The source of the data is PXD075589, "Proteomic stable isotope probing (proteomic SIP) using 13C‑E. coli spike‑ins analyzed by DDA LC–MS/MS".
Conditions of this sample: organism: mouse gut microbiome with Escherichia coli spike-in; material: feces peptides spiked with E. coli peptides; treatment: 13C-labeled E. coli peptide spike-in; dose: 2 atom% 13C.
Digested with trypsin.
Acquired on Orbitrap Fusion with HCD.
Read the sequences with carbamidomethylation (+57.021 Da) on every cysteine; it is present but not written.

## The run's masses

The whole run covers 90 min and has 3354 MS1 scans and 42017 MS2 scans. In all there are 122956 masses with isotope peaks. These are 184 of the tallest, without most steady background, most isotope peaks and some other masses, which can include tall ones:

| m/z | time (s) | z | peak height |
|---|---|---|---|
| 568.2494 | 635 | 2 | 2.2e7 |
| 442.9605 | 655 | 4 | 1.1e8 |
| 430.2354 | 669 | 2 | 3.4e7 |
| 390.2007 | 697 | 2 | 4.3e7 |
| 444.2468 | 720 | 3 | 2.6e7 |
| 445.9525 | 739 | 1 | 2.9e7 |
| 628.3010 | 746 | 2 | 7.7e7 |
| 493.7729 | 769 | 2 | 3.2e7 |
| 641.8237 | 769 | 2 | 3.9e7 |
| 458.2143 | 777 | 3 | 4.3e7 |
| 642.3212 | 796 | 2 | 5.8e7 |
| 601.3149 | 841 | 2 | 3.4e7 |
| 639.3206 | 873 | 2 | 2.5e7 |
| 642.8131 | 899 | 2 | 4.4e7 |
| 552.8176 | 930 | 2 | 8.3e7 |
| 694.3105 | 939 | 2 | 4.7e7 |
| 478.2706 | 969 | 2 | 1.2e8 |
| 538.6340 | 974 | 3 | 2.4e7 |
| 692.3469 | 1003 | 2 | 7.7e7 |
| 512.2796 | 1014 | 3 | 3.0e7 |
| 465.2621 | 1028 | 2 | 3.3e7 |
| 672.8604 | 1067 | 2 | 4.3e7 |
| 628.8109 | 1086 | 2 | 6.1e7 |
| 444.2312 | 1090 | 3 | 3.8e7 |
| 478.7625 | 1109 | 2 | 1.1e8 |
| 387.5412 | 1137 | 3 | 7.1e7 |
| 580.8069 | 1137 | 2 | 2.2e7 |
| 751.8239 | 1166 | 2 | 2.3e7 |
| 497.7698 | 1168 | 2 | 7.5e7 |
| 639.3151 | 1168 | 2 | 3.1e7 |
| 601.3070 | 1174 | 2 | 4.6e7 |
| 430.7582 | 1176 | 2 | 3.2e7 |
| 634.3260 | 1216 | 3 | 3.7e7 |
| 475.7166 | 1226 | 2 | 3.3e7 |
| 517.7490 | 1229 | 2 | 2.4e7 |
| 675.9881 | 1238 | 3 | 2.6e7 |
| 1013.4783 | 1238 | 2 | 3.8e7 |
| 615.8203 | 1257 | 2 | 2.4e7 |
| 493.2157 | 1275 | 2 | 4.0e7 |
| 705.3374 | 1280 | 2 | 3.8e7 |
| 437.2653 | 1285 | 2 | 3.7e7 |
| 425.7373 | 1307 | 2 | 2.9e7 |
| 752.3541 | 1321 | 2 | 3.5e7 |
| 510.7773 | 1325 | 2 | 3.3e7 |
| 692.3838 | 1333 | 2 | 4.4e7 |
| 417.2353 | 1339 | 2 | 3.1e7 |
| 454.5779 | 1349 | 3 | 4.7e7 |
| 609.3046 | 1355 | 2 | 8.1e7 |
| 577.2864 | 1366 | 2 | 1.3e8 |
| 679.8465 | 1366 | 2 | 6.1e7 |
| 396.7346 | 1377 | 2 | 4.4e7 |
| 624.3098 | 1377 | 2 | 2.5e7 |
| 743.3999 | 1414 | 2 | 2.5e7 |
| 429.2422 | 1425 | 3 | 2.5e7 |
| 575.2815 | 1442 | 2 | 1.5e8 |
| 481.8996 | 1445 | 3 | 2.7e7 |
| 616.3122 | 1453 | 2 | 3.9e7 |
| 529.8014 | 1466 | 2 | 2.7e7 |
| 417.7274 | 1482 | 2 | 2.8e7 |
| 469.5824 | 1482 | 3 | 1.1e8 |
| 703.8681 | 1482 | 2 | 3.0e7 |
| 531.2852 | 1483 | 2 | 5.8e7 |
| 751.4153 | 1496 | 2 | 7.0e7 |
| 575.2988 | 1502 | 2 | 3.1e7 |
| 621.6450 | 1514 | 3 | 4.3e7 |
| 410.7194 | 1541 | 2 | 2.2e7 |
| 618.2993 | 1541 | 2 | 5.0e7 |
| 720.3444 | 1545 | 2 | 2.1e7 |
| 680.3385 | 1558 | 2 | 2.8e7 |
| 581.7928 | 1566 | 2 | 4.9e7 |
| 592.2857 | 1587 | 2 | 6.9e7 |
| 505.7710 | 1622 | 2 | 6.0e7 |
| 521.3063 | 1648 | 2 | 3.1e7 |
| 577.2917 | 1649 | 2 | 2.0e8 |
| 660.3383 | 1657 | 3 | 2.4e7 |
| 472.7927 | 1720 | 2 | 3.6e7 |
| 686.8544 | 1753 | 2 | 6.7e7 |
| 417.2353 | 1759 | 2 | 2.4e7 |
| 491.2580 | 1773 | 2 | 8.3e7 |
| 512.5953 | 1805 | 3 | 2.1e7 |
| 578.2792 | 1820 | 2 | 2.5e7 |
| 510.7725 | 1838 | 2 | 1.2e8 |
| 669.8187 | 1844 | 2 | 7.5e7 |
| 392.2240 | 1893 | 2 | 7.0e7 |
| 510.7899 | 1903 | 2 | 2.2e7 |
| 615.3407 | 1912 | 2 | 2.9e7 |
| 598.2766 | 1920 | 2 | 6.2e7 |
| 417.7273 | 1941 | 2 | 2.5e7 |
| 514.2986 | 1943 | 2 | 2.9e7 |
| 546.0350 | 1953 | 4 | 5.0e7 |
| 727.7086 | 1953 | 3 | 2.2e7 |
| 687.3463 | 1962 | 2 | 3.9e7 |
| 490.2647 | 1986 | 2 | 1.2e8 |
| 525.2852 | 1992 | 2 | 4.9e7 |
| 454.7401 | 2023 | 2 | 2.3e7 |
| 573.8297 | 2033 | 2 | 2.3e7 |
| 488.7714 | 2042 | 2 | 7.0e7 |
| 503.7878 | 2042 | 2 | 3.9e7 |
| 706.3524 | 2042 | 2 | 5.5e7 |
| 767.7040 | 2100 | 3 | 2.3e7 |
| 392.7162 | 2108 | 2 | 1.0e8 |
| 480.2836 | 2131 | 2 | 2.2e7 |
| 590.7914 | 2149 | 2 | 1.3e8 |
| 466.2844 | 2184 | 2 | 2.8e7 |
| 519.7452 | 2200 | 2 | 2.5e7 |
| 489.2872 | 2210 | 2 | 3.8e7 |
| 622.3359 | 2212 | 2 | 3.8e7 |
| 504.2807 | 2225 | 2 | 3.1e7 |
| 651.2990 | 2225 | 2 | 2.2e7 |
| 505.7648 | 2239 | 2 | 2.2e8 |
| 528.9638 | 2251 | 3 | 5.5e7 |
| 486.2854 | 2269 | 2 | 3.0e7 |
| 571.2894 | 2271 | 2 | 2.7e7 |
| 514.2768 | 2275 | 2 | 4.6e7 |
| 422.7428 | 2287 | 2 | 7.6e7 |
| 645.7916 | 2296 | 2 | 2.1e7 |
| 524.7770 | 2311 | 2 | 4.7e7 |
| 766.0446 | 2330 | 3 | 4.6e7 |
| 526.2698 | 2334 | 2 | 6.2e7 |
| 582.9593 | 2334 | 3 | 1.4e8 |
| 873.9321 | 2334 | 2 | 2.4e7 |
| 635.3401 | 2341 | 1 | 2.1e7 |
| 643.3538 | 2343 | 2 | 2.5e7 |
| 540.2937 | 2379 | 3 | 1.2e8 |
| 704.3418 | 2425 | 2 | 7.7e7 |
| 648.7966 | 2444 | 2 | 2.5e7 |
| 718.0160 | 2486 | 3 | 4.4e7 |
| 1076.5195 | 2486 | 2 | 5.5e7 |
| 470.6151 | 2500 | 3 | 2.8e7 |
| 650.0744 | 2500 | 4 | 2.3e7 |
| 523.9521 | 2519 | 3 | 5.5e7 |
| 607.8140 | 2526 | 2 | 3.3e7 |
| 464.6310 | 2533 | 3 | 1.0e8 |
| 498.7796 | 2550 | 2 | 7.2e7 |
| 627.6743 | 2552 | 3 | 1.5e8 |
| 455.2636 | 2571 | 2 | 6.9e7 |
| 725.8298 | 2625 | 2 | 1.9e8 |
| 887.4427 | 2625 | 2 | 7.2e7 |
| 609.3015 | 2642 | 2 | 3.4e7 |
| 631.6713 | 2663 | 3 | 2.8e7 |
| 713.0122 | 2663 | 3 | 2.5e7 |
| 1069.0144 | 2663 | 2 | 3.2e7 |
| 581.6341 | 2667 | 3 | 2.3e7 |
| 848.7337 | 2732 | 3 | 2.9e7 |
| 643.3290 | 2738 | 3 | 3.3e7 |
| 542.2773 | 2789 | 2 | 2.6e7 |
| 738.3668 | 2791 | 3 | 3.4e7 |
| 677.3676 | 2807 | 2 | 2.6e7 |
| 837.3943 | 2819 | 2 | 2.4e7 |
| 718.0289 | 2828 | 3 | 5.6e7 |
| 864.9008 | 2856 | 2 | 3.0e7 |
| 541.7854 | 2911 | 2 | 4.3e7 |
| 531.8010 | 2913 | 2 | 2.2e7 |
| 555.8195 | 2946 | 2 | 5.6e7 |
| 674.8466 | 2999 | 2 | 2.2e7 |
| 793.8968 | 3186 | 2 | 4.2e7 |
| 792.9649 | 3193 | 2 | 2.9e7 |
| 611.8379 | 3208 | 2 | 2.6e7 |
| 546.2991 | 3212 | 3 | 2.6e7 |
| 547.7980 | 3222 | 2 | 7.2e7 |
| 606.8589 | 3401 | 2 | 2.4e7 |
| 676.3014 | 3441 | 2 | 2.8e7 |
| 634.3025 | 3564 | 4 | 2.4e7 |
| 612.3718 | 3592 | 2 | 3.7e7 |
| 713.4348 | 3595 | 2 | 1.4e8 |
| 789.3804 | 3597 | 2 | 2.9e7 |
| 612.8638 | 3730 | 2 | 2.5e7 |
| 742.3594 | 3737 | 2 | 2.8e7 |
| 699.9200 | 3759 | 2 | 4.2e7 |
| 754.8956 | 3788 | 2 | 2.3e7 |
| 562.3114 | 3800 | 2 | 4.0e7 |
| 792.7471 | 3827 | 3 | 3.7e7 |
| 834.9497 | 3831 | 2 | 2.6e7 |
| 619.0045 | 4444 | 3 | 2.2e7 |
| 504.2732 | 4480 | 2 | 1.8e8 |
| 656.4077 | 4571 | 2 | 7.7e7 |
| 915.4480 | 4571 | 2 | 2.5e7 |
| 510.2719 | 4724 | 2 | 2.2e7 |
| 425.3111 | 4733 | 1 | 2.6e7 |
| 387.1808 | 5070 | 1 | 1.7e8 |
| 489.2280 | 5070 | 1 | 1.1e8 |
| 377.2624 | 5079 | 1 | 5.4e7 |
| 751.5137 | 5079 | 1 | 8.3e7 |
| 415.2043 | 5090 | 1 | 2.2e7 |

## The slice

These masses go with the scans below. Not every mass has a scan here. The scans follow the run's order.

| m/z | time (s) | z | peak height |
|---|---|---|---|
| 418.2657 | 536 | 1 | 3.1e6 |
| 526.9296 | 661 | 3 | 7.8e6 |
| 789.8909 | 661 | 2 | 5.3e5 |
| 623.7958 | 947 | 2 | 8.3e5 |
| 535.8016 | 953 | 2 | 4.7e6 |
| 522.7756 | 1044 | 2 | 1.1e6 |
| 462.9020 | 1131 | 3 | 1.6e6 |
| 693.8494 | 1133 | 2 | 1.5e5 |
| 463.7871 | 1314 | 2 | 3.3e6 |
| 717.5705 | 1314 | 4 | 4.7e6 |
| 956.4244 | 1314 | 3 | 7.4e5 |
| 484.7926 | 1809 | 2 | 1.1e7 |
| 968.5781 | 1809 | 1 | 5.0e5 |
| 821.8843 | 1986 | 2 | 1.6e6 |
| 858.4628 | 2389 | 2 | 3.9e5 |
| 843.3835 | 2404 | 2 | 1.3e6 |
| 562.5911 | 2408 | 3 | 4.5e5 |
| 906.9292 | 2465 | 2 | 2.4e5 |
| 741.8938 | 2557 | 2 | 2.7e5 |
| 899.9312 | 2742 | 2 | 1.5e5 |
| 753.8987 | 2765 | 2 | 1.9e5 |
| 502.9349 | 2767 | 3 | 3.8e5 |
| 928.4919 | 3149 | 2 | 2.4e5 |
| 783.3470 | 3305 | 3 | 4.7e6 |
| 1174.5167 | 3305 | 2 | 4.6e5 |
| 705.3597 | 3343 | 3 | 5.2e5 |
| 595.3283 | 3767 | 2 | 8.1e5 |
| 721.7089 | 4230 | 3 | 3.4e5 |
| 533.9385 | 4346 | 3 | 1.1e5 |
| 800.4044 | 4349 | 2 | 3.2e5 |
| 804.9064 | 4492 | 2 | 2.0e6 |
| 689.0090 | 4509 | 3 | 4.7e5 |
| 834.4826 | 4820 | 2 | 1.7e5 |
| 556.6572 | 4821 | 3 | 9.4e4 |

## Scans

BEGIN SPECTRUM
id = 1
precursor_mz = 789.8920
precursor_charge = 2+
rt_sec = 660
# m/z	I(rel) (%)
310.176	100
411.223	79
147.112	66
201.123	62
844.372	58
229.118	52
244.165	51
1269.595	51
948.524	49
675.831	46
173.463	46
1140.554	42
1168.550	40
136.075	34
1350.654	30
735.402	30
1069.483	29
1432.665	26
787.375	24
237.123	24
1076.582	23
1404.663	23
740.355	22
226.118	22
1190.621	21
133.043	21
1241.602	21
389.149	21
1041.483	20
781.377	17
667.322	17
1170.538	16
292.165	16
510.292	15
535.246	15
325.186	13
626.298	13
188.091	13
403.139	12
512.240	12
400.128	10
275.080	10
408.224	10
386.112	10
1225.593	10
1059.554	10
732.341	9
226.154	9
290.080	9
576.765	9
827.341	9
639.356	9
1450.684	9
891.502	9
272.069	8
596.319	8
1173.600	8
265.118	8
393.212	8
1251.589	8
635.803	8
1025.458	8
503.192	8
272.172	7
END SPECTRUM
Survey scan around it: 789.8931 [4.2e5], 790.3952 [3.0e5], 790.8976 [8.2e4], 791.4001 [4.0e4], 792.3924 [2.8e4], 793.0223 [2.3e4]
Candidates, best first:
* VECNQGRPQVTYK (high, 99%)
Explained peaks: 147.11 -> y1 | 310.18 -> y2 | 411.22 -> y3 | 510.29 -> y4 | 735.40 -> y6 | 891.50 -> y7 | 948.52 -> y8 | 1076.58 -> y9 | 1190.62 -> y10 | 1350.65 -> y11 | 675.83 -> y11++ | 740.36 -> y12++ | 229.12 -> b2 | 389.15 -> b3 | 503.19 -> b4 | 844.37 -> b7 | 1069.48 -> b9 | 535.25 -> b9++ | 1168.55 -> b10 | 1269.60 -> b11 | 1432.67 -> b12 | 292.17 -> y2-H2O | 393.21 -> y3-H2O | 1059.55 -> y9-NH3 | 1173.60 -> y10-NH3 | 667.32 -> y11-NH3++ | 827.34 -> b7-NH3 | 1251.59 -> b11-H2O | 626.30 -> b11-H2O++ | 201.12 -> a2 | 1041.48 -> a9 | 1140.55 -> a10 | 1241.60 -> a11 | 1404.66 -> a12 | 781.38 -> precursor-NH3++ | 226.12 -> int(PQ) | 237.12 -> int(TY-CO) | 265.12 -> int(TY) | 272.07 -> int(EC-H2O) | 275.08 -> int(CN) | 290.08 -> int(EC) | 325.19 -> int(PQV) | 403.14 -> int(CNQ) | 133.04 -> C(cam) immonium | 136.08 -> Y immonium

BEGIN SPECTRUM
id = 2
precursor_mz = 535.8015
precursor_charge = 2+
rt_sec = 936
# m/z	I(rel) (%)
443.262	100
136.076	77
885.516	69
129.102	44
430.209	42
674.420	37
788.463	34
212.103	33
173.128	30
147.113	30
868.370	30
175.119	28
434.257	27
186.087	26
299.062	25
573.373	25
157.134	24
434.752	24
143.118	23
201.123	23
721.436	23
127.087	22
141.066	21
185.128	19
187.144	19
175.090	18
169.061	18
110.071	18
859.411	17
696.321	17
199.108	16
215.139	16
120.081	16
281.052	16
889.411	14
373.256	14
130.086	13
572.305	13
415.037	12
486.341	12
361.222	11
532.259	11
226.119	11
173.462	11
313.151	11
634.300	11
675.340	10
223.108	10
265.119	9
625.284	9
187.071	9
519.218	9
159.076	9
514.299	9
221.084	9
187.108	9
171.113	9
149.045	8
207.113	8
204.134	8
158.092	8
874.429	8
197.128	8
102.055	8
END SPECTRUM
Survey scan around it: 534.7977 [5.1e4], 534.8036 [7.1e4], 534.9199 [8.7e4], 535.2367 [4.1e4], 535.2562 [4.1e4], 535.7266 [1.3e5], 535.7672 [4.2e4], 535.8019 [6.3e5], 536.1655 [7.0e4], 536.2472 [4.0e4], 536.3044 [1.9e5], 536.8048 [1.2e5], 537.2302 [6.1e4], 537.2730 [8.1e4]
Candidates, best first:
* ANPNTSIVVR (high, 99%)
Explained peaks: 175.12 -> y1 | 373.26 -> y3 | 486.34 -> y4 | 573.37 -> y5 | 674.42 -> y6 | 788.46 -> y7 | 885.52 -> y8 | 443.26 -> y8++ | 186.09 -> b2 | 434.26 -> y8-H2O++ | 434.75 -> y8-NH3++ | 169.06 -> b2-NH3 | 158.09 -> a2 | 313.15 -> int(PNT)

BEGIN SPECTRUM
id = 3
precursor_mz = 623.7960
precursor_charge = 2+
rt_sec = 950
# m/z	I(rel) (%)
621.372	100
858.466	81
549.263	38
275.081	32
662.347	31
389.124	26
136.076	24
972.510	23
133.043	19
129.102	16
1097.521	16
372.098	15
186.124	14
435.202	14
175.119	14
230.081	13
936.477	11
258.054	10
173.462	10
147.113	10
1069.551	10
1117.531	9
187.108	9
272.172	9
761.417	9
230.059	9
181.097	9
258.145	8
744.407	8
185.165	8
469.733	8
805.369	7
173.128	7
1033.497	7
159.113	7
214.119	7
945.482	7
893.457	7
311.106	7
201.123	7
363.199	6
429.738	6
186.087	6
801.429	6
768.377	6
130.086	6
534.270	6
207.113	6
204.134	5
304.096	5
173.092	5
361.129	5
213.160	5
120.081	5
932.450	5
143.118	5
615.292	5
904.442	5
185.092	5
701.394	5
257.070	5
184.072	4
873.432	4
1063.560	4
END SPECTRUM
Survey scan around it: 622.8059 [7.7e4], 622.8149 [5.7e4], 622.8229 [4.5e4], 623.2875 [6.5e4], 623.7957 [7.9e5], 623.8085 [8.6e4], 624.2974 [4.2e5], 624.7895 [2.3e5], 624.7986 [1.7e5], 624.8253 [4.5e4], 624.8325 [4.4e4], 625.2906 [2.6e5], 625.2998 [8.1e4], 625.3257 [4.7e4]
Candidates, best first:
* CNNPVLGETSR (high, 99%)
Explained peaks: 175.12 -> y1 | 363.20 -> y3 | 549.26 -> y5 | 662.35 -> y6 | 761.42 -> y7 | 858.47 -> y8 | 429.74 -> y8++ | 972.51 -> y9 | 275.08 -> b2 | 389.12 -> b3 | 257.07 -> b2-H2O | 258.05 -> b2-NH3 | 372.10 -> b3-NH3 | 133.04 -> a1 | 361.13 -> a3 | 185.17 -> int(VL-CO) | 213.16 -> int(VL)

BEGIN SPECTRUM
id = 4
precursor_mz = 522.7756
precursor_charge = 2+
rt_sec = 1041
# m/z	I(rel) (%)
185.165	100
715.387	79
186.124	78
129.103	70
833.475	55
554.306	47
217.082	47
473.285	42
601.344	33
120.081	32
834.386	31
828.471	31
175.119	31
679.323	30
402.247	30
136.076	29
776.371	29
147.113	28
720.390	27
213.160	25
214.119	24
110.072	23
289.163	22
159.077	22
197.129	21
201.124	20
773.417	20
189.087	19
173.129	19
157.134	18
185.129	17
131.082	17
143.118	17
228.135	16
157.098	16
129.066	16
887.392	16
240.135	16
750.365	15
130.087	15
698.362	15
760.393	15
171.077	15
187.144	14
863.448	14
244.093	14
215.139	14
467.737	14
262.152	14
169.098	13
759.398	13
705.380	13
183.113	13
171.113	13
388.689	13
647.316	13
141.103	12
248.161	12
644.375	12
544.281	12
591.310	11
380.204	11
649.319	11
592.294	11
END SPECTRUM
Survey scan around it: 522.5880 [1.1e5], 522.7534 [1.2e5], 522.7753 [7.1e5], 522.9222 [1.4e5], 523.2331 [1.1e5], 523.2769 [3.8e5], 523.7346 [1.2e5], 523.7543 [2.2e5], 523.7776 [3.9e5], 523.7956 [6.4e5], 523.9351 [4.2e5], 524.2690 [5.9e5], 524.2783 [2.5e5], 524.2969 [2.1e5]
Candidates, best first:
* TDINQALNR (high, 99%)
Explained peaks: 175.12 -> y1 | 289.16 -> y2 | 402.25 -> y3 | 473.29 -> y4 | 601.34 -> y5 | 715.39 -> y6 | 828.47 -> y7 | 217.08 -> b2 | 698.36 -> y6-NH3 | 189.09 -> a2

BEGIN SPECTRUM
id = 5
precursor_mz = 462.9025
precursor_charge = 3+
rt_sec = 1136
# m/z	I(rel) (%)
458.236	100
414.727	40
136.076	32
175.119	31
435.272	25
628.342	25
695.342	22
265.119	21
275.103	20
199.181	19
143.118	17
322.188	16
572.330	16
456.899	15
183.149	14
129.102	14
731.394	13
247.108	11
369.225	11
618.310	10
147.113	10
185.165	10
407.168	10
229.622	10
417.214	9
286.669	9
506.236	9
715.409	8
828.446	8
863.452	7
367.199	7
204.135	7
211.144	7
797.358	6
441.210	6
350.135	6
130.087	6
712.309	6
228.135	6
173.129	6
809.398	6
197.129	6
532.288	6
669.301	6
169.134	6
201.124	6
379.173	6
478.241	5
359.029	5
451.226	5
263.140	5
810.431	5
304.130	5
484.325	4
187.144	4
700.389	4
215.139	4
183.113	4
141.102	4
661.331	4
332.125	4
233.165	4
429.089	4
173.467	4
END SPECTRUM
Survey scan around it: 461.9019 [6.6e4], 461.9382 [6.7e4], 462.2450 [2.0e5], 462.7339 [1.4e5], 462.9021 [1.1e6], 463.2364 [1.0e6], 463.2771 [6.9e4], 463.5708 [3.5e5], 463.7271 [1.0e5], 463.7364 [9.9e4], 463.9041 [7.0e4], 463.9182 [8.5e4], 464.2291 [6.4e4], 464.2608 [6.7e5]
Candidates, best first:
* EGTHVYQHLFR (high, 99%)
Explained peaks: 175.12 -> y1 | 322.19 -> y2 | 435.27 -> y3 | 572.33 -> y4 | 286.67 -> y4++ | 700.39 -> y5 | 863.45 -> y6 | 367.20 -> y8+++ | 407.17 -> b4-H2O | 506.24 -> b5-H2O | 669.30 -> b6-H2O | 797.36 -> b7-H2O | 456.90 -> precursor-H2O+++ | 136.08 -> Y immonium

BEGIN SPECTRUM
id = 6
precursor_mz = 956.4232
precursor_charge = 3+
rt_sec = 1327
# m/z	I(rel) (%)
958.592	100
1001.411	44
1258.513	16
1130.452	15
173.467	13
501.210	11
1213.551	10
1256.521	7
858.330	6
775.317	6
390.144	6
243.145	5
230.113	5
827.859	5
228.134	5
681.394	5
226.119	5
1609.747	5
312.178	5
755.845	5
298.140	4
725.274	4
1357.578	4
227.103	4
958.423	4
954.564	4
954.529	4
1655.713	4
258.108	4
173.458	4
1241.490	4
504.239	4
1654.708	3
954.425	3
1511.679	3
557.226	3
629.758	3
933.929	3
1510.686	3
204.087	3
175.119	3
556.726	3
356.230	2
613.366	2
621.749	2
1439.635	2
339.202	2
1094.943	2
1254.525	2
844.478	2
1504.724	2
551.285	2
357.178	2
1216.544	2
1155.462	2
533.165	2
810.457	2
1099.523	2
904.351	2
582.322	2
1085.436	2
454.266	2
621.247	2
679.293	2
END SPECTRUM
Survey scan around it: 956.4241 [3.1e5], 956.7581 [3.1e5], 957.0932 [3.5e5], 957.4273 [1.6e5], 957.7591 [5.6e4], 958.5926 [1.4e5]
Candidates, best first:
* INKPEVQCEDPEAVQEPESCSEHR (high, 99%)
Explained peaks: 175.12 -> y1 | 312.18 -> y2 | 775.32 -> y6 | 904.35 -> y7 | 1001.41 -> y8 | 501.21 -> y8++ | 1130.45 -> y9 | 1258.51 -> y10 | 629.76 -> y10++ | 1357.58 -> y11 | 679.29 -> y11++ | 1654.71 -> y14 | 827.86 -> y14++ | 1256.52 -> y21++ | 228.13 -> b2 | 356.23 -> b3 | 582.32 -> b5 | 681.39 -> b6 | 1213.55 -> b10 | 1439.64 -> b12 | 1510.69 -> b13 | 755.85 -> b13++ | 1609.75 -> b14 | 933.93 -> b16++ | 556.73 -> y9-H2O++ | 1241.49 -> y10-NH3 | 621.25 -> y10-NH3++ | 1085.44 -> y18-NH3++ | 339.20 -> b3-NH3 | 227.10 -> int(PE) | 230.11 -> int(QE-CO) | 243.15 -> int(NK) | 258.11 -> int(QE) | 298.14 -> int(PEA) | 357.18 -> int(EVQ) | 454.27 -> int(KPEV) | 533.17 -> int(QCED) | 557.23 -> y9-H2O++ isotope | 621.75 -> y10-NH3++ isotope | 1511.68 -> b13 isotope | 1655.71 -> y14 isotope

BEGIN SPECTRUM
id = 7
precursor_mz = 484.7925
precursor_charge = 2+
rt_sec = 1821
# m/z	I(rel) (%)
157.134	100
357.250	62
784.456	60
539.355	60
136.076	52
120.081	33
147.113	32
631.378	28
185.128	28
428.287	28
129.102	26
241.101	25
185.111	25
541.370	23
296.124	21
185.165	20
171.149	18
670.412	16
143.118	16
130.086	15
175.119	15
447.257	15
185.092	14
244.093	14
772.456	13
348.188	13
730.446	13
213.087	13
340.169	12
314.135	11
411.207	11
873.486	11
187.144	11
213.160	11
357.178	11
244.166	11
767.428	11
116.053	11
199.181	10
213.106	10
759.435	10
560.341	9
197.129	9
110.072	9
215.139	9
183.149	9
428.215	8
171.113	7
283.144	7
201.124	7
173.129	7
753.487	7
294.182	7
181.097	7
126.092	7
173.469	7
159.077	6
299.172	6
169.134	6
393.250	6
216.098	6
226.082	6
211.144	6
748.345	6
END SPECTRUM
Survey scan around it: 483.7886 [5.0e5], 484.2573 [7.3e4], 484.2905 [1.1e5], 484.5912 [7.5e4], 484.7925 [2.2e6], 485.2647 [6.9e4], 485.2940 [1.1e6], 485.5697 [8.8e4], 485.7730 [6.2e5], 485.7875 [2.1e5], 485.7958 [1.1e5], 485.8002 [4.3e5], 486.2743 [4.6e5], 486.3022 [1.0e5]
Candidates, best first:
* ALNELAPIK (high, 99%)
Explained peaks: 147.11 -> y1 | 357.25 -> y3 | 428.29 -> y4 | 541.37 -> y5 | 670.41 -> y6 | 784.46 -> y7 | 185.13 -> b2 | 299.17 -> b3 | 428.22 -> b4 | 129.10 -> y1-H2O | 130.09 -> y1-NH3 | 767.43 -> y7-NH3 | 157.13 -> a2 | 357.18 -> int(LNE)

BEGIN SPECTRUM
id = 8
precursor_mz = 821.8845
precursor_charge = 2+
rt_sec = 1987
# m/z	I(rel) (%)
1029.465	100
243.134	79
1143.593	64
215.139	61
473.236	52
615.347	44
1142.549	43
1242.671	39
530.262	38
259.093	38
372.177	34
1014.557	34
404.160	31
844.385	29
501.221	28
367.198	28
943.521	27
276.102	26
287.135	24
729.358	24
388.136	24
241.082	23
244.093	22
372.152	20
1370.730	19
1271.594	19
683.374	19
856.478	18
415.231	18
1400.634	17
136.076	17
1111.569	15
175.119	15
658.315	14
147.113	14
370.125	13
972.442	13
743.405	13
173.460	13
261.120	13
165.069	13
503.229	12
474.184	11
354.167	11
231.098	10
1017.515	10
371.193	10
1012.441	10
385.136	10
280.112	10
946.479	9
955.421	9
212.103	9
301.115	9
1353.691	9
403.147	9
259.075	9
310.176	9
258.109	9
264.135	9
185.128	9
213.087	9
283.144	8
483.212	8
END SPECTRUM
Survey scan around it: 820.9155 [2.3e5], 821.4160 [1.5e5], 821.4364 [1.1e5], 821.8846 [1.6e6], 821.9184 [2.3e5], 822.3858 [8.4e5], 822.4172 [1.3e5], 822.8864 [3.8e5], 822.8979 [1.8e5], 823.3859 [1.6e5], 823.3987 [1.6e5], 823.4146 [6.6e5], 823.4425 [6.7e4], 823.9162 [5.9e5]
Candidates, best first:
* IQ(deam)EELGDAAQYGYGK (high, 98%)
Explained peaks: 147.11 -> y1 | 367.20 -> y3 | 972.44 -> y9 | 1029.47 -> y10 | 1142.55 -> y11 | 1271.59 -> y12 | 1400.63 -> y13 | 243.13 -> b2 | 372.18 -> b3 | 501.22 -> b4 | 955.42 -> y9-NH3 | 1012.44 -> y10-NH3 | 354.17 -> b3-H2O | 483.21 -> b4-H2O | 215.14 -> a2 | 244.09 -> int(GDA) | 258.11 -> int(DAA) | 370.13 -> int(Q(deam)EE-H2O) | 388.14 -> int(Q(deam)EE) | 136.08 -> Y immonium

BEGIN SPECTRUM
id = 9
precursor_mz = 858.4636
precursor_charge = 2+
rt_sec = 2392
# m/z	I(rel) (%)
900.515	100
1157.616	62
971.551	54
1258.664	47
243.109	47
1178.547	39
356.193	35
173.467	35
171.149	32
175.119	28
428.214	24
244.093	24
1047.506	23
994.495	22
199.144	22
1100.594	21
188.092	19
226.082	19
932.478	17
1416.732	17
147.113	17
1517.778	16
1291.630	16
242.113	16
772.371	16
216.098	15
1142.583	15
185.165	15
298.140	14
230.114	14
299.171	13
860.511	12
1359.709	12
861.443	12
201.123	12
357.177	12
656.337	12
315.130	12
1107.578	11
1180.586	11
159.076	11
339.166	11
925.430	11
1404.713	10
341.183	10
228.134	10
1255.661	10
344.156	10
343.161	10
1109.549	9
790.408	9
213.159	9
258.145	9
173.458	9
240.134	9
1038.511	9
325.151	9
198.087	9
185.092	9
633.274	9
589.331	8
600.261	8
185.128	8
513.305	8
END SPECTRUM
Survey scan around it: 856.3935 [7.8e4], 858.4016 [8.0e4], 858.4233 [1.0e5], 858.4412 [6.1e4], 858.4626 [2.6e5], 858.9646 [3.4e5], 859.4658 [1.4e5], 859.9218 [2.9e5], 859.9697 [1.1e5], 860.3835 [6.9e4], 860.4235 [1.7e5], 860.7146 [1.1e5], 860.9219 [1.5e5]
Candidates, best first:
* VVTGTTGEAPTLTAIER (high, 99%)
Explained peaks: 175.12 -> y1 | 589.33 -> y5 | 900.52 -> y8 | 971.55 -> y9 | 1100.59 -> y10 | 1157.62 -> y11 | 1258.66 -> y12 | 1359.71 -> y13 | 1416.73 -> y14 | 1517.78 -> y15 | 199.14 -> b2 | 171.15 -> a2 | 240.13 -> int(VTG-H2O) | 258.15 -> int(VTG) | 298.14 -> int(EAP)

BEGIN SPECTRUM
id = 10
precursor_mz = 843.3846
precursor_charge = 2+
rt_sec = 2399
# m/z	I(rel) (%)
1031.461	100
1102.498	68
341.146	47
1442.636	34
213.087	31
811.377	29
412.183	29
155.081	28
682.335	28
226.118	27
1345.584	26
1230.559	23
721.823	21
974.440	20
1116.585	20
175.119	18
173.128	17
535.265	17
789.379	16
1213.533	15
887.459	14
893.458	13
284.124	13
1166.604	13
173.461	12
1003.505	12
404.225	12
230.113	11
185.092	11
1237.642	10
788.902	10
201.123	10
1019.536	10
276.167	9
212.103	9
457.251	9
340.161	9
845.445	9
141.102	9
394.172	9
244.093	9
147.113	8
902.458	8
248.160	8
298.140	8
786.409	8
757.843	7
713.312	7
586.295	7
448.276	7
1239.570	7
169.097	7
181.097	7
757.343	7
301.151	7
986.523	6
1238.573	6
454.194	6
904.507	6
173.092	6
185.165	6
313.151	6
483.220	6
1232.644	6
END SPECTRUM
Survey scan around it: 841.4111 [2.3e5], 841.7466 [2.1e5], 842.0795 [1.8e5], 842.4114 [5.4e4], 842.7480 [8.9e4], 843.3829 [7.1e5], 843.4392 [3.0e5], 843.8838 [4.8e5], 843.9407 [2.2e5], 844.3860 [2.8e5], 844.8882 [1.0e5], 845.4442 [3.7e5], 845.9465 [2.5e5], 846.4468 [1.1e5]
Candidates, best first:
* ATAPDQAGYEFMQTR (high, 99%)
Explained peaks: 175.12 -> y1 | 276.17 -> y2 | 404.23 -> y3 | 535.27 -> y4 | 682.34 -> y5 | 811.38 -> y6 | 974.44 -> y7 | 1031.46 -> y8 | 1102.50 -> y9 | 1230.56 -> y10 | 1345.58 -> y11 | 1442.64 -> y12 | 721.82 -> y12++ | 757.34 -> y13++ | 173.09 -> b2 | 1213.53 -> y10-NH3 | 713.31 -> y12-NH3++ | 155.08 -> b2-H2O | 226.12 -> b3-H2O | 141.10 -> int(AP-CO) | 169.10 -> int(AP) | 185.09 -> int(PD-CO) | 212.10 -> int(QT-H2O) | 213.09 -> int(PD) | 230.11 -> int(QT) | 244.09 -> int(DQ) | 284.12 -> int(APD) | 341.15 -> int(PDQ) | 412.18 -> int(APDQ) | 757.84 -> y13++ isotope

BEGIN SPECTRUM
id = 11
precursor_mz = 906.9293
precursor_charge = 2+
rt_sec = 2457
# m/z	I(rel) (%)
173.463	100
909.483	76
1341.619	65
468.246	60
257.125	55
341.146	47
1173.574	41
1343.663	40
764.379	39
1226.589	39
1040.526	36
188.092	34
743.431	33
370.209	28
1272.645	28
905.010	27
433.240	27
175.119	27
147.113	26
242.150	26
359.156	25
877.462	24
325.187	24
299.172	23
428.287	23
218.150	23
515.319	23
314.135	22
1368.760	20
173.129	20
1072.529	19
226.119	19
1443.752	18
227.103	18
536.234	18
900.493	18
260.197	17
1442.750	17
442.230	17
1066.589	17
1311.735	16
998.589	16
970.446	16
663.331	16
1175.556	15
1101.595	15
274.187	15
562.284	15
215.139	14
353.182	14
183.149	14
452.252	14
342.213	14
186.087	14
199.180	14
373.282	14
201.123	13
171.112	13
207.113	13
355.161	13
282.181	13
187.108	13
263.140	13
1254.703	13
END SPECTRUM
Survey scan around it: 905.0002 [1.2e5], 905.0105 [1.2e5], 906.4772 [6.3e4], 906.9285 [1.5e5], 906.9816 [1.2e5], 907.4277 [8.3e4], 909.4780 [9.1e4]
Candidates, best first:
* GDVSIDGEYLTTEGTQK (high, 99%)
Explained peaks: 147.11 -> y1 | 433.24 -> y4 | 562.28 -> y5 | 663.33 -> y6 | 764.38 -> y7 | 877.46 -> y8 | 1040.53 -> y9 | 1226.59 -> y11 | 1341.62 -> y12 | 359.16 -> b4 | 341.15 -> b4-H2O

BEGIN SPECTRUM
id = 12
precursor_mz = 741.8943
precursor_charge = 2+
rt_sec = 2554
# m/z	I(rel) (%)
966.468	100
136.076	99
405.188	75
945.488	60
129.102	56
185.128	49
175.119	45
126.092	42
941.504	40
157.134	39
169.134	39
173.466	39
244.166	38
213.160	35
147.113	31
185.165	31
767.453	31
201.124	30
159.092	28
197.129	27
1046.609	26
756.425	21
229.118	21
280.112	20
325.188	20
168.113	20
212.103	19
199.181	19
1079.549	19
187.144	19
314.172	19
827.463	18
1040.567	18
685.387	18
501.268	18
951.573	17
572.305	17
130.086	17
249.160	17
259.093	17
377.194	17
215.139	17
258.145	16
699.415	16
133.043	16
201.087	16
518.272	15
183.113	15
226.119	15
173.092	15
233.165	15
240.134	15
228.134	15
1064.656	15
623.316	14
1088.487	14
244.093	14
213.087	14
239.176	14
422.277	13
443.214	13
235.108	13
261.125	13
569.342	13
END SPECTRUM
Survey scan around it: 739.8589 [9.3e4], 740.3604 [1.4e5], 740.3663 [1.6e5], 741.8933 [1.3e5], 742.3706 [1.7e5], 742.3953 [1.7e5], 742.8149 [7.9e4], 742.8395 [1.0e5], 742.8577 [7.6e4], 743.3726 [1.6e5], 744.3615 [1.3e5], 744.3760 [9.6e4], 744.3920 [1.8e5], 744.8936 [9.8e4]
Candidates, best first:
* LAEEVNAALAGAEPK (high, 99%)
Explained peaks: 147.11 -> y1 | 244.17 -> y2 | 501.27 -> y5 | 572.31 -> y6 | 685.39 -> y7 | 756.43 -> y8 | 827.46 -> y9 | 941.50 -> y10 | 1040.57 -> y11 | 185.13 -> b2 | 314.17 -> b3 | 443.21 -> b4 | 129.10 -> y1-H2O | 130.09 -> y1-NH3 | 157.13 -> a2

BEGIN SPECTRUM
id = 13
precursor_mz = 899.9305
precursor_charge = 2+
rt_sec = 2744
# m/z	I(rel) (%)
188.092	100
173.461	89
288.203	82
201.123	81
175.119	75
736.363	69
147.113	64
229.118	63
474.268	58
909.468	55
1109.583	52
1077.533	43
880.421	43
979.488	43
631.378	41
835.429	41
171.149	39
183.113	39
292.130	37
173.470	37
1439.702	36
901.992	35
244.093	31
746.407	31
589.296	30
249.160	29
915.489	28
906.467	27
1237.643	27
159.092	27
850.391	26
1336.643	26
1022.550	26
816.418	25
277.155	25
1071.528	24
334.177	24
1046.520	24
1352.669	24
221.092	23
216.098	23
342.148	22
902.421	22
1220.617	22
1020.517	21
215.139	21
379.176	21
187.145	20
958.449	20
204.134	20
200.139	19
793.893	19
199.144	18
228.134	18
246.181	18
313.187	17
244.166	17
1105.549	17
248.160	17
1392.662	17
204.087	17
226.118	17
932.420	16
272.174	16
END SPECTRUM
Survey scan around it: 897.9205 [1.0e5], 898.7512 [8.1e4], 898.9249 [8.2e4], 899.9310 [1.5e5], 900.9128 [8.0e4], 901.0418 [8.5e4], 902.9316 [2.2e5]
Candidates, best first:
* EVMSDQSLYDGNTLVK (high, 99%)
Explained peaks: 147.11 -> y1 | 246.18 -> y2 | 631.38 -> y6 | 746.41 -> y7 | 909.47 -> y8 | 1022.55 -> y9 | 1109.58 -> y10 | 1237.64 -> y11 | 1352.67 -> y12 | 1439.70 -> y13 | 229.12 -> b2 | 1220.62 -> y11-NH3 | 342.15 -> b3-H2O | 201.12 -> a2

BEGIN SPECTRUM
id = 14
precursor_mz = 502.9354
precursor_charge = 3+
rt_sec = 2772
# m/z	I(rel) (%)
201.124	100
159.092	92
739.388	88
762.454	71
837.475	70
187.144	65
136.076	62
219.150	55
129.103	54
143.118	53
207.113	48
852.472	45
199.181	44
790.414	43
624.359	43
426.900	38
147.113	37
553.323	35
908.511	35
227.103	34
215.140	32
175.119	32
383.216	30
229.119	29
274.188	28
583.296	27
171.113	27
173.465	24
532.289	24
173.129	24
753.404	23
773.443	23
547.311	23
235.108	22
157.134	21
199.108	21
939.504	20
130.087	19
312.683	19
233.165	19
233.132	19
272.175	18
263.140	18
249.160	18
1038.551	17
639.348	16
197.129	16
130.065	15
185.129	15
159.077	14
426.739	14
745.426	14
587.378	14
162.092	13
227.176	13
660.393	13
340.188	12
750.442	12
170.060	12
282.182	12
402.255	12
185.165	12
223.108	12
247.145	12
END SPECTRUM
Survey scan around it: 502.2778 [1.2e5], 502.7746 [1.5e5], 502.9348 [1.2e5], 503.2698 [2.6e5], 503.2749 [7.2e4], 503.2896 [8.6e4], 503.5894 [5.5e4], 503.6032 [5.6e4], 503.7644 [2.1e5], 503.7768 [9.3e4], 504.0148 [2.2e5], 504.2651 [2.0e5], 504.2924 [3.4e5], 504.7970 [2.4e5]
Candidates, best first:
* DLPEISVAVGHDVR (high, 99%)
Explained peaks: 175.12 -> y1 | 274.19 -> y2 | 583.30 -> y5 | 753.40 -> y7 | 852.47 -> y8 | 426.74 -> y8++ | 939.50 -> y9 | 426.90 -> y12+++ | 229.12 -> b2 | 201.12 -> a2
Probable co-eluting peptide: FSTGGDKPAIWLDAGIHAR, 4+, precursor 503.76. Ions: 235.11 -> b2 | 383.22 -> y3 | 553.32 -> y5 | 624.36 -> y6 | 739.39 -> y7 | 1038.55 -> y9

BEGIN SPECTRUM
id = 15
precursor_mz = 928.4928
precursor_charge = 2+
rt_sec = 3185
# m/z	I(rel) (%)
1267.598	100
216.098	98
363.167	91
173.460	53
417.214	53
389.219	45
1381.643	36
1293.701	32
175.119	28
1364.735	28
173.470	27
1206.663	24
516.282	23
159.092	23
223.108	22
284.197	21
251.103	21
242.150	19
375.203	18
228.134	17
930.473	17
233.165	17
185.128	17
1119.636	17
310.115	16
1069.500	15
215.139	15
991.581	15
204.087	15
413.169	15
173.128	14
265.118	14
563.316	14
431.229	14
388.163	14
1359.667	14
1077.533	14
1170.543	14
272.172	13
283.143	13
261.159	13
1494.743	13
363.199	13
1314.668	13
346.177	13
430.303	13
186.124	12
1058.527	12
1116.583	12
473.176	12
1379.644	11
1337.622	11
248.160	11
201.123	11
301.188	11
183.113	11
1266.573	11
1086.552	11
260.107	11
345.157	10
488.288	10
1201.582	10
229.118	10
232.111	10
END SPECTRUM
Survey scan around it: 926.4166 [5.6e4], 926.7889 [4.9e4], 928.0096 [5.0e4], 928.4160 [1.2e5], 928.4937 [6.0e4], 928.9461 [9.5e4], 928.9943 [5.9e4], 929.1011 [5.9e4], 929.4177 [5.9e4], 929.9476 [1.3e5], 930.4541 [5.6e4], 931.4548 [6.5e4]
Candidates, best first:
* YSIQASSQTLTLTVTSR (high, 99%)
Explained peaks: 175.12 -> y1 | 363.20 -> y3 | 563.32 -> y5 | 991.58 -> y9 | 1119.64 -> y10 | 1206.66 -> y11 | 1293.70 -> y12 | 1364.74 -> y13 | 251.10 -> b2 | 346.18 -> b3-H2O | 223.11 -> a2

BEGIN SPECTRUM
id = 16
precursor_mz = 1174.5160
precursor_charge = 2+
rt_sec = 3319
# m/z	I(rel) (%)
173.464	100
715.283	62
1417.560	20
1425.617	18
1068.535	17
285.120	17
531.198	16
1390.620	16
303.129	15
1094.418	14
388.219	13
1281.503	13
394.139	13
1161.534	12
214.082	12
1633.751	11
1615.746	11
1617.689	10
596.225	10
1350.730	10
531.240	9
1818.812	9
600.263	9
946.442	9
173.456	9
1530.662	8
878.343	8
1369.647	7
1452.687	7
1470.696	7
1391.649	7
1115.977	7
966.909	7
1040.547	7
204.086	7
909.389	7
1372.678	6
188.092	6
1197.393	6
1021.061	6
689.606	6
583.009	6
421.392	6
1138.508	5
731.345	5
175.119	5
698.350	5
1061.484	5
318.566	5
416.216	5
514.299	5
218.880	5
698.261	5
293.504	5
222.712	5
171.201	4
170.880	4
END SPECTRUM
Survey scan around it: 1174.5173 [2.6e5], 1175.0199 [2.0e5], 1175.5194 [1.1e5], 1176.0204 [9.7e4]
Candidates, best first:
* SGSAIDSISLHWDTYPSHCNT (high, 99%)
Explained peaks: 394.14 -> y3 | 531.20 -> y4 | 715.28 -> y6 | 878.34 -> y7 | 1094.42 -> y9 | 1417.56 -> y11 | 1530.66 -> y12 | 1617.69 -> y13 | 909.39 -> y15++ | 966.91 -> y16++ | 303.13 -> b4 | 416.22 -> b5 | 531.24 -> b6 | 731.35 -> b8 | 1068.54 -> b11 | 1369.65 -> b13 | 1470.70 -> b14 | 1633.75 -> b15 | 698.26 -> y6-NH3 | 214.08 -> b3-H2O | 285.12 -> b4-H2O | 600.26 -> b7-H2O | 1452.69 -> b14-H2O | 1615.75 -> b15-H2O | 388.22 -> a5 | 596.23 -> int(PSHCN)

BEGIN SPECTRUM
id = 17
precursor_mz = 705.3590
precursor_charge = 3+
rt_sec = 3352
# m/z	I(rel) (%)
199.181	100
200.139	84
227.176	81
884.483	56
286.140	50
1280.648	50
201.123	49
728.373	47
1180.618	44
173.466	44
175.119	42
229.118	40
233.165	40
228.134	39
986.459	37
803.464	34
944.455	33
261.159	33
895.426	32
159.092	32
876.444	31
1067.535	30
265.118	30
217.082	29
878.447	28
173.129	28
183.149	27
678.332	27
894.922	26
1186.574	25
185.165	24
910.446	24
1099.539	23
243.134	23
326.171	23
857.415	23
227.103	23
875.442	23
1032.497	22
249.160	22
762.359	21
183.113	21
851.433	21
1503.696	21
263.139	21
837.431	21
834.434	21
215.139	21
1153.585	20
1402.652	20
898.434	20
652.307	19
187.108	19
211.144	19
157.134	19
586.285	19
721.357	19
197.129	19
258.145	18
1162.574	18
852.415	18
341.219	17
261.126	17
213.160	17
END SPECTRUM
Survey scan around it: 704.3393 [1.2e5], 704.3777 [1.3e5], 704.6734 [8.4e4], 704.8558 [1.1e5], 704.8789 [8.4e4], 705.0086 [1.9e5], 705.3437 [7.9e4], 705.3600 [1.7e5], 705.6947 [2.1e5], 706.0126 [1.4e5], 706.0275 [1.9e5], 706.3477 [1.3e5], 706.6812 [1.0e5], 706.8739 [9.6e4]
Candidates, best first:
* ILVGEVTDTSLEEPFAHEK (high, 99%)
Explained peaks: 728.37 -> y6 | 857.42 -> y7 | 986.46 -> y8 | 1099.54 -> y9 | 1186.57 -> y10 | 1402.65 -> y12 | 1503.70 -> y13 | 894.92 -> y16++ | 944.46 -> y17++ | 227.18 -> b2 | 258.15 -> y2-H2O | 199.18 -> a2 | 286.14 -> int(VGE) | 895.43 -> y16++ isotope

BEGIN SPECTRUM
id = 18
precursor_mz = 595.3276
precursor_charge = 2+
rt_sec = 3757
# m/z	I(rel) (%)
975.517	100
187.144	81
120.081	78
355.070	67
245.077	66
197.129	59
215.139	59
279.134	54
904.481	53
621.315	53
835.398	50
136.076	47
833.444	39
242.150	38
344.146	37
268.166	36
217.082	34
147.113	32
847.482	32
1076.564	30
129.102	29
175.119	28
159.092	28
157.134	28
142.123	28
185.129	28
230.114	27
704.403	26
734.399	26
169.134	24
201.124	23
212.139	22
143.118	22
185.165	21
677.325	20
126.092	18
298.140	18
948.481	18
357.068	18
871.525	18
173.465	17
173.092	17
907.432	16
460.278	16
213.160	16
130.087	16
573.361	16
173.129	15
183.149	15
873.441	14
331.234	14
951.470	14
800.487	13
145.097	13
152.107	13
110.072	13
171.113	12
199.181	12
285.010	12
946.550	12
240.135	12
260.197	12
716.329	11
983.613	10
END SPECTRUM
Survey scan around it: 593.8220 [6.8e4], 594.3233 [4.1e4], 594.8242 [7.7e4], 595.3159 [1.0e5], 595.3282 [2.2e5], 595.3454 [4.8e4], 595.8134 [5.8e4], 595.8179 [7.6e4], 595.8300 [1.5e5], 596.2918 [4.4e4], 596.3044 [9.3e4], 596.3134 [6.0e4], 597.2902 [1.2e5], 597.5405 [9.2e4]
Candidates, best first:
* LTAAEMIEAIK (high, 99%)
Explained peaks: 147.11 -> y1 | 260.20 -> y2 | 331.23 -> y3 | 460.28 -> y4 | 573.36 -> y5 | 704.40 -> y6 | 833.44 -> y7 | 904.48 -> y8 | 975.52 -> y9 | 1076.56 -> y10 | 215.14 -> b2 | 129.10 -> y1-H2O | 130.09 -> y1-NH3 | 197.13 -> b2-H2O | 268.17 -> b3-H2O | 187.14 -> a2

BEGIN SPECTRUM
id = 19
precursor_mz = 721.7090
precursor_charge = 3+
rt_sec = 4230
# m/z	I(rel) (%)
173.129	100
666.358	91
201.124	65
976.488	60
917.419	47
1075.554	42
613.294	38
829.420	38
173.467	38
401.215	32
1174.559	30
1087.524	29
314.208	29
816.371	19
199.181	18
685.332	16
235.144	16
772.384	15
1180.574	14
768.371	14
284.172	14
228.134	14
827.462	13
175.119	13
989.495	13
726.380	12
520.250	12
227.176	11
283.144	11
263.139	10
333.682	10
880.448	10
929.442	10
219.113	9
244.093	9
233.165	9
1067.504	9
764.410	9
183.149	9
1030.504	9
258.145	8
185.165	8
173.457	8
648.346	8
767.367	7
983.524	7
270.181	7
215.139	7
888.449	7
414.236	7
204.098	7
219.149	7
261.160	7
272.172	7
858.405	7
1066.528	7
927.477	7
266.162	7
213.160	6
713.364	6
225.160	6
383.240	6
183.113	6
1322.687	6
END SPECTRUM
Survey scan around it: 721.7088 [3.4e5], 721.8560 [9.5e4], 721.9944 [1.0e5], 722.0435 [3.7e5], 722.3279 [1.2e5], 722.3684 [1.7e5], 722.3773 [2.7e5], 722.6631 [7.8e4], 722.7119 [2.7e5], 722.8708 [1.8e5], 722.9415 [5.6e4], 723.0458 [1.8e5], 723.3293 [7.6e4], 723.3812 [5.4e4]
Candidates, best first:
* TVILNEGDFVVFYPGEVHK (high, 99%)
Explained peaks: 284.17 -> y2 | 383.24 -> y3 | 666.36 -> y6 | 333.68 -> y6++ | 829.42 -> y7 | 976.49 -> y8 | 1075.55 -> y9 | 201.12 -> b2 | 314.21 -> b3 | 989.50 -> b9 | 266.16 -> y2-H2O | 648.35 -> y6-H2O | 183.11 -> b2-H2O | 173.13 -> a2 | 185.17 -> int(VI-CO) | 199.18 -> int(IL-CO) | 213.16 -> int(VI) | 227.18 -> int(IL) | 228.13 -> int(LN) | 244.09 -> int(NE) | 520.25 -> int(PGEVH)

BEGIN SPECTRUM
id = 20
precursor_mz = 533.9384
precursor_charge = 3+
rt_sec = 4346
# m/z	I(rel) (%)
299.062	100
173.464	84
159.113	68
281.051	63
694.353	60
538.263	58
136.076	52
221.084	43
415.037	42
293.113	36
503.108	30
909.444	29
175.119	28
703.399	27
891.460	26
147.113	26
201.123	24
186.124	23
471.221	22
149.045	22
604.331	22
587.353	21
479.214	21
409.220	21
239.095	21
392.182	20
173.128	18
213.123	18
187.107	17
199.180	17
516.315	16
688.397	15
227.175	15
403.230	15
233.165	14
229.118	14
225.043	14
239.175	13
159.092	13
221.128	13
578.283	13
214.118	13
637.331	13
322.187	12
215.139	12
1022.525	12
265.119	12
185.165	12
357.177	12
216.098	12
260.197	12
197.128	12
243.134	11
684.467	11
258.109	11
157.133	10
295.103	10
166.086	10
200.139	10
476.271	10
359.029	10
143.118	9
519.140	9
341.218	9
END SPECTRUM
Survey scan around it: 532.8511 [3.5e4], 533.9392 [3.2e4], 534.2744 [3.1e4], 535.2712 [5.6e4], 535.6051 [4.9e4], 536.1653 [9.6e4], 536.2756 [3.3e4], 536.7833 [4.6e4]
Candidates, best first:
* SVYEVISQGVESFR (high, 99%)
Explained peaks: 175.12 -> y1 | 322.19 -> y2 | 409.22 -> y3 | 538.26 -> y4 | 637.33 -> y5 | 694.35 -> y6 | 909.44 -> y8 | 1022.53 -> y9 | 187.11 -> b2 | 479.21 -> b4 | 578.28 -> b5 | 159.11 -> a2 | 392.18 -> int(VYE) | 136.08 -> Y immonium

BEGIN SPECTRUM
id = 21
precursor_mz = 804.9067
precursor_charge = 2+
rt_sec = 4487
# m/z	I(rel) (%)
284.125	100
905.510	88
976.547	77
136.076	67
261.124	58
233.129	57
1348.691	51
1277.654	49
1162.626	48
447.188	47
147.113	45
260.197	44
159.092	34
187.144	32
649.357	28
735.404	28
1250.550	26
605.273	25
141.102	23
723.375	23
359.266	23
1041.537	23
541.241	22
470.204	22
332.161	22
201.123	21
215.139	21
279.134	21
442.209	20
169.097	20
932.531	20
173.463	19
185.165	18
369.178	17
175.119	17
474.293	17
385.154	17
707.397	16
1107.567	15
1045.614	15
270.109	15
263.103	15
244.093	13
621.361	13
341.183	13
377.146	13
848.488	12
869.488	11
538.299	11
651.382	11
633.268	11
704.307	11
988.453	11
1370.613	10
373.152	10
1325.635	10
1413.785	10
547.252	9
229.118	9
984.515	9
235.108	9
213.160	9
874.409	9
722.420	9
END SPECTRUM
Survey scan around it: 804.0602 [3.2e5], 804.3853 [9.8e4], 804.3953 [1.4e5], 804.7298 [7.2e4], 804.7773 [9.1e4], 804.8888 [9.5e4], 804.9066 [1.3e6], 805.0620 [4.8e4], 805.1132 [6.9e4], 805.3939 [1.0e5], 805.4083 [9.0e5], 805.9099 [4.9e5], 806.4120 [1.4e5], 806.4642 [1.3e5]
Candidates, best first:
* YPADWAGLNFDVLK (high, 99%)
Explained peaks: 147.11 -> y1 | 260.20 -> y2 | 359.27 -> y3 | 474.29 -> y4 | 621.36 -> y5 | 735.40 -> y6 | 848.49 -> y7 | 905.51 -> y8 | 976.55 -> y9 | 1162.63 -> y10 | 1277.65 -> y11 | 1348.69 -> y12 | 723.38 -> y13++ | 261.12 -> b2 | 332.16 -> b3 | 447.19 -> b4 | 633.27 -> b5 | 704.31 -> b6 | 874.41 -> b8 | 988.45 -> b9 | 1250.55 -> b11 | 233.13 -> a2 | 605.27 -> a5 | 141.10 -> int(PA-CO) | 169.10 -> int(PA) | 185.17 -> int(VL-CO) | 213.16 -> int(VL) | 235.11 -> int(FD-CO) | 263.10 -> int(FD) | 284.13 -> int(PAD) | 373.15 -> int(ADW) | 377.15 -> int(NFD) | 470.20 -> int(PADW) | 541.24 -> int(PADWA) | 136.08 -> Y immonium | 159.09 -> W immonium

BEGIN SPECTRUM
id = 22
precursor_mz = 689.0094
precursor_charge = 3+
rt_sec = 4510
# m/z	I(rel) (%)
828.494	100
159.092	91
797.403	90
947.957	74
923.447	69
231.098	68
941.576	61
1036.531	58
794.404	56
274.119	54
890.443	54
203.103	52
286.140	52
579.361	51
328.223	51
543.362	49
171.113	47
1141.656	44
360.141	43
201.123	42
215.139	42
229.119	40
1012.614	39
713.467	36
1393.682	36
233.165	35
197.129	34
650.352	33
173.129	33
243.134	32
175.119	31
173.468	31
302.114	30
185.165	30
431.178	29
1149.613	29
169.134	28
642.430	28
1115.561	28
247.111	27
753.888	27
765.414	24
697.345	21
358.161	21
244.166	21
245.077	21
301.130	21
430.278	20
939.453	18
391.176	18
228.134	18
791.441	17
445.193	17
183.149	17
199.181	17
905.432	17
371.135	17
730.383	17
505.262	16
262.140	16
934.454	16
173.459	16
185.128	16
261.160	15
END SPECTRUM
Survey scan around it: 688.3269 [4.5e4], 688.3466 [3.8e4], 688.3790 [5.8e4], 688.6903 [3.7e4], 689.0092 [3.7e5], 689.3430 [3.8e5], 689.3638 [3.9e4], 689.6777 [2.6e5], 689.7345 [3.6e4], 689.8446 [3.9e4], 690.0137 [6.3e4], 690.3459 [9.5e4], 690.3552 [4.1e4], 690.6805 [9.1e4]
Candidates, best first:
* GLDWSIDELLEGSPYKDK (high, 99%)
Explained peaks: 262.14 -> y2 | 650.35 -> y5 | 794.40 -> y7 | 923.45 -> y8 | 1036.53 -> y9 | 1149.61 -> y10 | 1393.68 -> y12 | 697.35 -> y12++ | 753.89 -> y13++ | 797.40 -> y14++ | 890.44 -> y15++ | 947.96 -> y16++ | 171.11 -> b2 | 286.14 -> b3 | 905.43 -> y8-H2O | 358.16 -> int(IDE) | 445.19 -> int(SIDE) | 159.09 -> W immonium

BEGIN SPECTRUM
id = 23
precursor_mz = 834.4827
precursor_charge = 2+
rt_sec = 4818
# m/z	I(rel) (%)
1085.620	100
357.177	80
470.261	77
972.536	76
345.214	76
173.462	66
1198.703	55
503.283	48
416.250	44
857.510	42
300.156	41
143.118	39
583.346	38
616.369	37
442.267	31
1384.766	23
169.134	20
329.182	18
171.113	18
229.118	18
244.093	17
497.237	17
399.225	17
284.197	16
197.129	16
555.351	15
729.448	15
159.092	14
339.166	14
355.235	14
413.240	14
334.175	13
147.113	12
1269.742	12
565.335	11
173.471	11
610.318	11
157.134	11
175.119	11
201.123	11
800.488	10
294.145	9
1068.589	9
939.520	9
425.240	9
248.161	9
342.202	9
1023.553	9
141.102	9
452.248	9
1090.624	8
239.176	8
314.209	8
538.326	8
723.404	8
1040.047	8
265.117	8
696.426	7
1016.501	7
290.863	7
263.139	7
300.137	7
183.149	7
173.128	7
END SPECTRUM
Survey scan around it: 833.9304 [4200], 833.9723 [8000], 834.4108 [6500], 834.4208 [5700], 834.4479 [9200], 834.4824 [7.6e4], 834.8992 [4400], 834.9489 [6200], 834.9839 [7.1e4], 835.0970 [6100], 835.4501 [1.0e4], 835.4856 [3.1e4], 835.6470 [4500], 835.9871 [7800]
Candidates, best first:
* GIIDAILSGAILDAPTK (high, 99%)
Explained peaks: 147.11 -> y1 | 248.16 -> y2 | 345.21 -> y3 | 416.25 -> y4 | 972.54 -> y10 | 1085.62 -> y11 | 1198.70 -> y12 | 1269.74 -> y13 | 1384.77 -> y14 | 171.11 -> b2 | 284.20 -> b3 | 399.23 -> b4 | 470.26 -> b5 | 583.35 -> b6 | 696.43 -> b7 | 1068.59 -> y11-NH3 | 452.25 -> b5-H2O | 565.34 -> b6-H2O | 143.12 -> a2 | 442.27 -> a5 | 555.35 -> a6 | 173.13 -> int(LS-CO) | 201.12 -> int(LS) | 229.12 -> int(ID) | 300.16 -> int(IDA) | 314.21 -> int(ILS) | 329.18 -> int(LSGA) | 342.20 -> int(IID) | 355.24 -> int(GAIL) | 413.24 -> int(IIDA)

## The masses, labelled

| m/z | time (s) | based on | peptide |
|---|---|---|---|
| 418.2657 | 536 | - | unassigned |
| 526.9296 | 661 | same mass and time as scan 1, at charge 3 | VECNQGRPQVTYK |
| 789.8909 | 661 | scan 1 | VECNQGRPQVTYK |
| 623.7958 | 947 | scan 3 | CNNPVLGETSR |
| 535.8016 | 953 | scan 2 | ANPNTSIVVR |
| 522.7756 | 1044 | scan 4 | TDINQALNR |
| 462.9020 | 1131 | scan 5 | EGTHVYQHLFR |
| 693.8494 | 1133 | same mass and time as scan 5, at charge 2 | EGTHVYQHLFR |
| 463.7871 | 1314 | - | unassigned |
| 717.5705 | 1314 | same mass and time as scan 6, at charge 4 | INKPEVQCEDPEAVQEPESCSEHR |
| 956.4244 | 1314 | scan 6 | INKPEVQCEDPEAVQEPESCSEHR |
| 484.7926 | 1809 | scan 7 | ALNELAPIK |
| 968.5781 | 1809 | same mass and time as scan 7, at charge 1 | ALNELAPIK |
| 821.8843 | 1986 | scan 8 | IQ(deam)EELGDAAQYGYGK |
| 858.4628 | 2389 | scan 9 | VVTGTTGEAPTLTAIER |
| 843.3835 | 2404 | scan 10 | ATAPDQAGYEFMQTR |
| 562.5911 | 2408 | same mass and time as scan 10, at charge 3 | ATAPDQAGYEFMQTR |
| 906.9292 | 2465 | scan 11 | GDVSIDGEYLTTEGTQK |
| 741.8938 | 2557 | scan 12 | LAEEVNAALAGAEPK |
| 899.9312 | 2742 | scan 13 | EVMSDQSLYDGNTLVK |
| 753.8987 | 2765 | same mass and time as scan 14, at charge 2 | DLPEISVAVGHDVR |
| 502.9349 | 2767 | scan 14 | DLPEISVAVGHDVR |
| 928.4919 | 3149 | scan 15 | YSIQASSQTLTLTVTSR |
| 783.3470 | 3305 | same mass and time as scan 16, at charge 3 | SGSAIDSISLHWDTYPSHCNT |
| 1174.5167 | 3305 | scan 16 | SGSAIDSISLHWDTYPSHCNT |
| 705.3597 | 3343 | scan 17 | ILVGEVTDTSLEEPFAHEK |
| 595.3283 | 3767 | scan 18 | LTAAEMIEAIK |
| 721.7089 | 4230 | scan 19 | TVILNEGDFVVFYPGEVHK |
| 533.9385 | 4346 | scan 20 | SVYEVISQGVESFR |
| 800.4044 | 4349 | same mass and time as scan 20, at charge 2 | SVYEVISQGVESFR |
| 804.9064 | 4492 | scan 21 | YPADWAGLNFDVLK |
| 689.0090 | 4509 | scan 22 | GLDWSIDELLEGSPYKDK |
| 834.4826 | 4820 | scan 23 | GIIDAILSGAILDAPTK |
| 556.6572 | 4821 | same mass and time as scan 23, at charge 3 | GIIDAILSGAILDAPTK |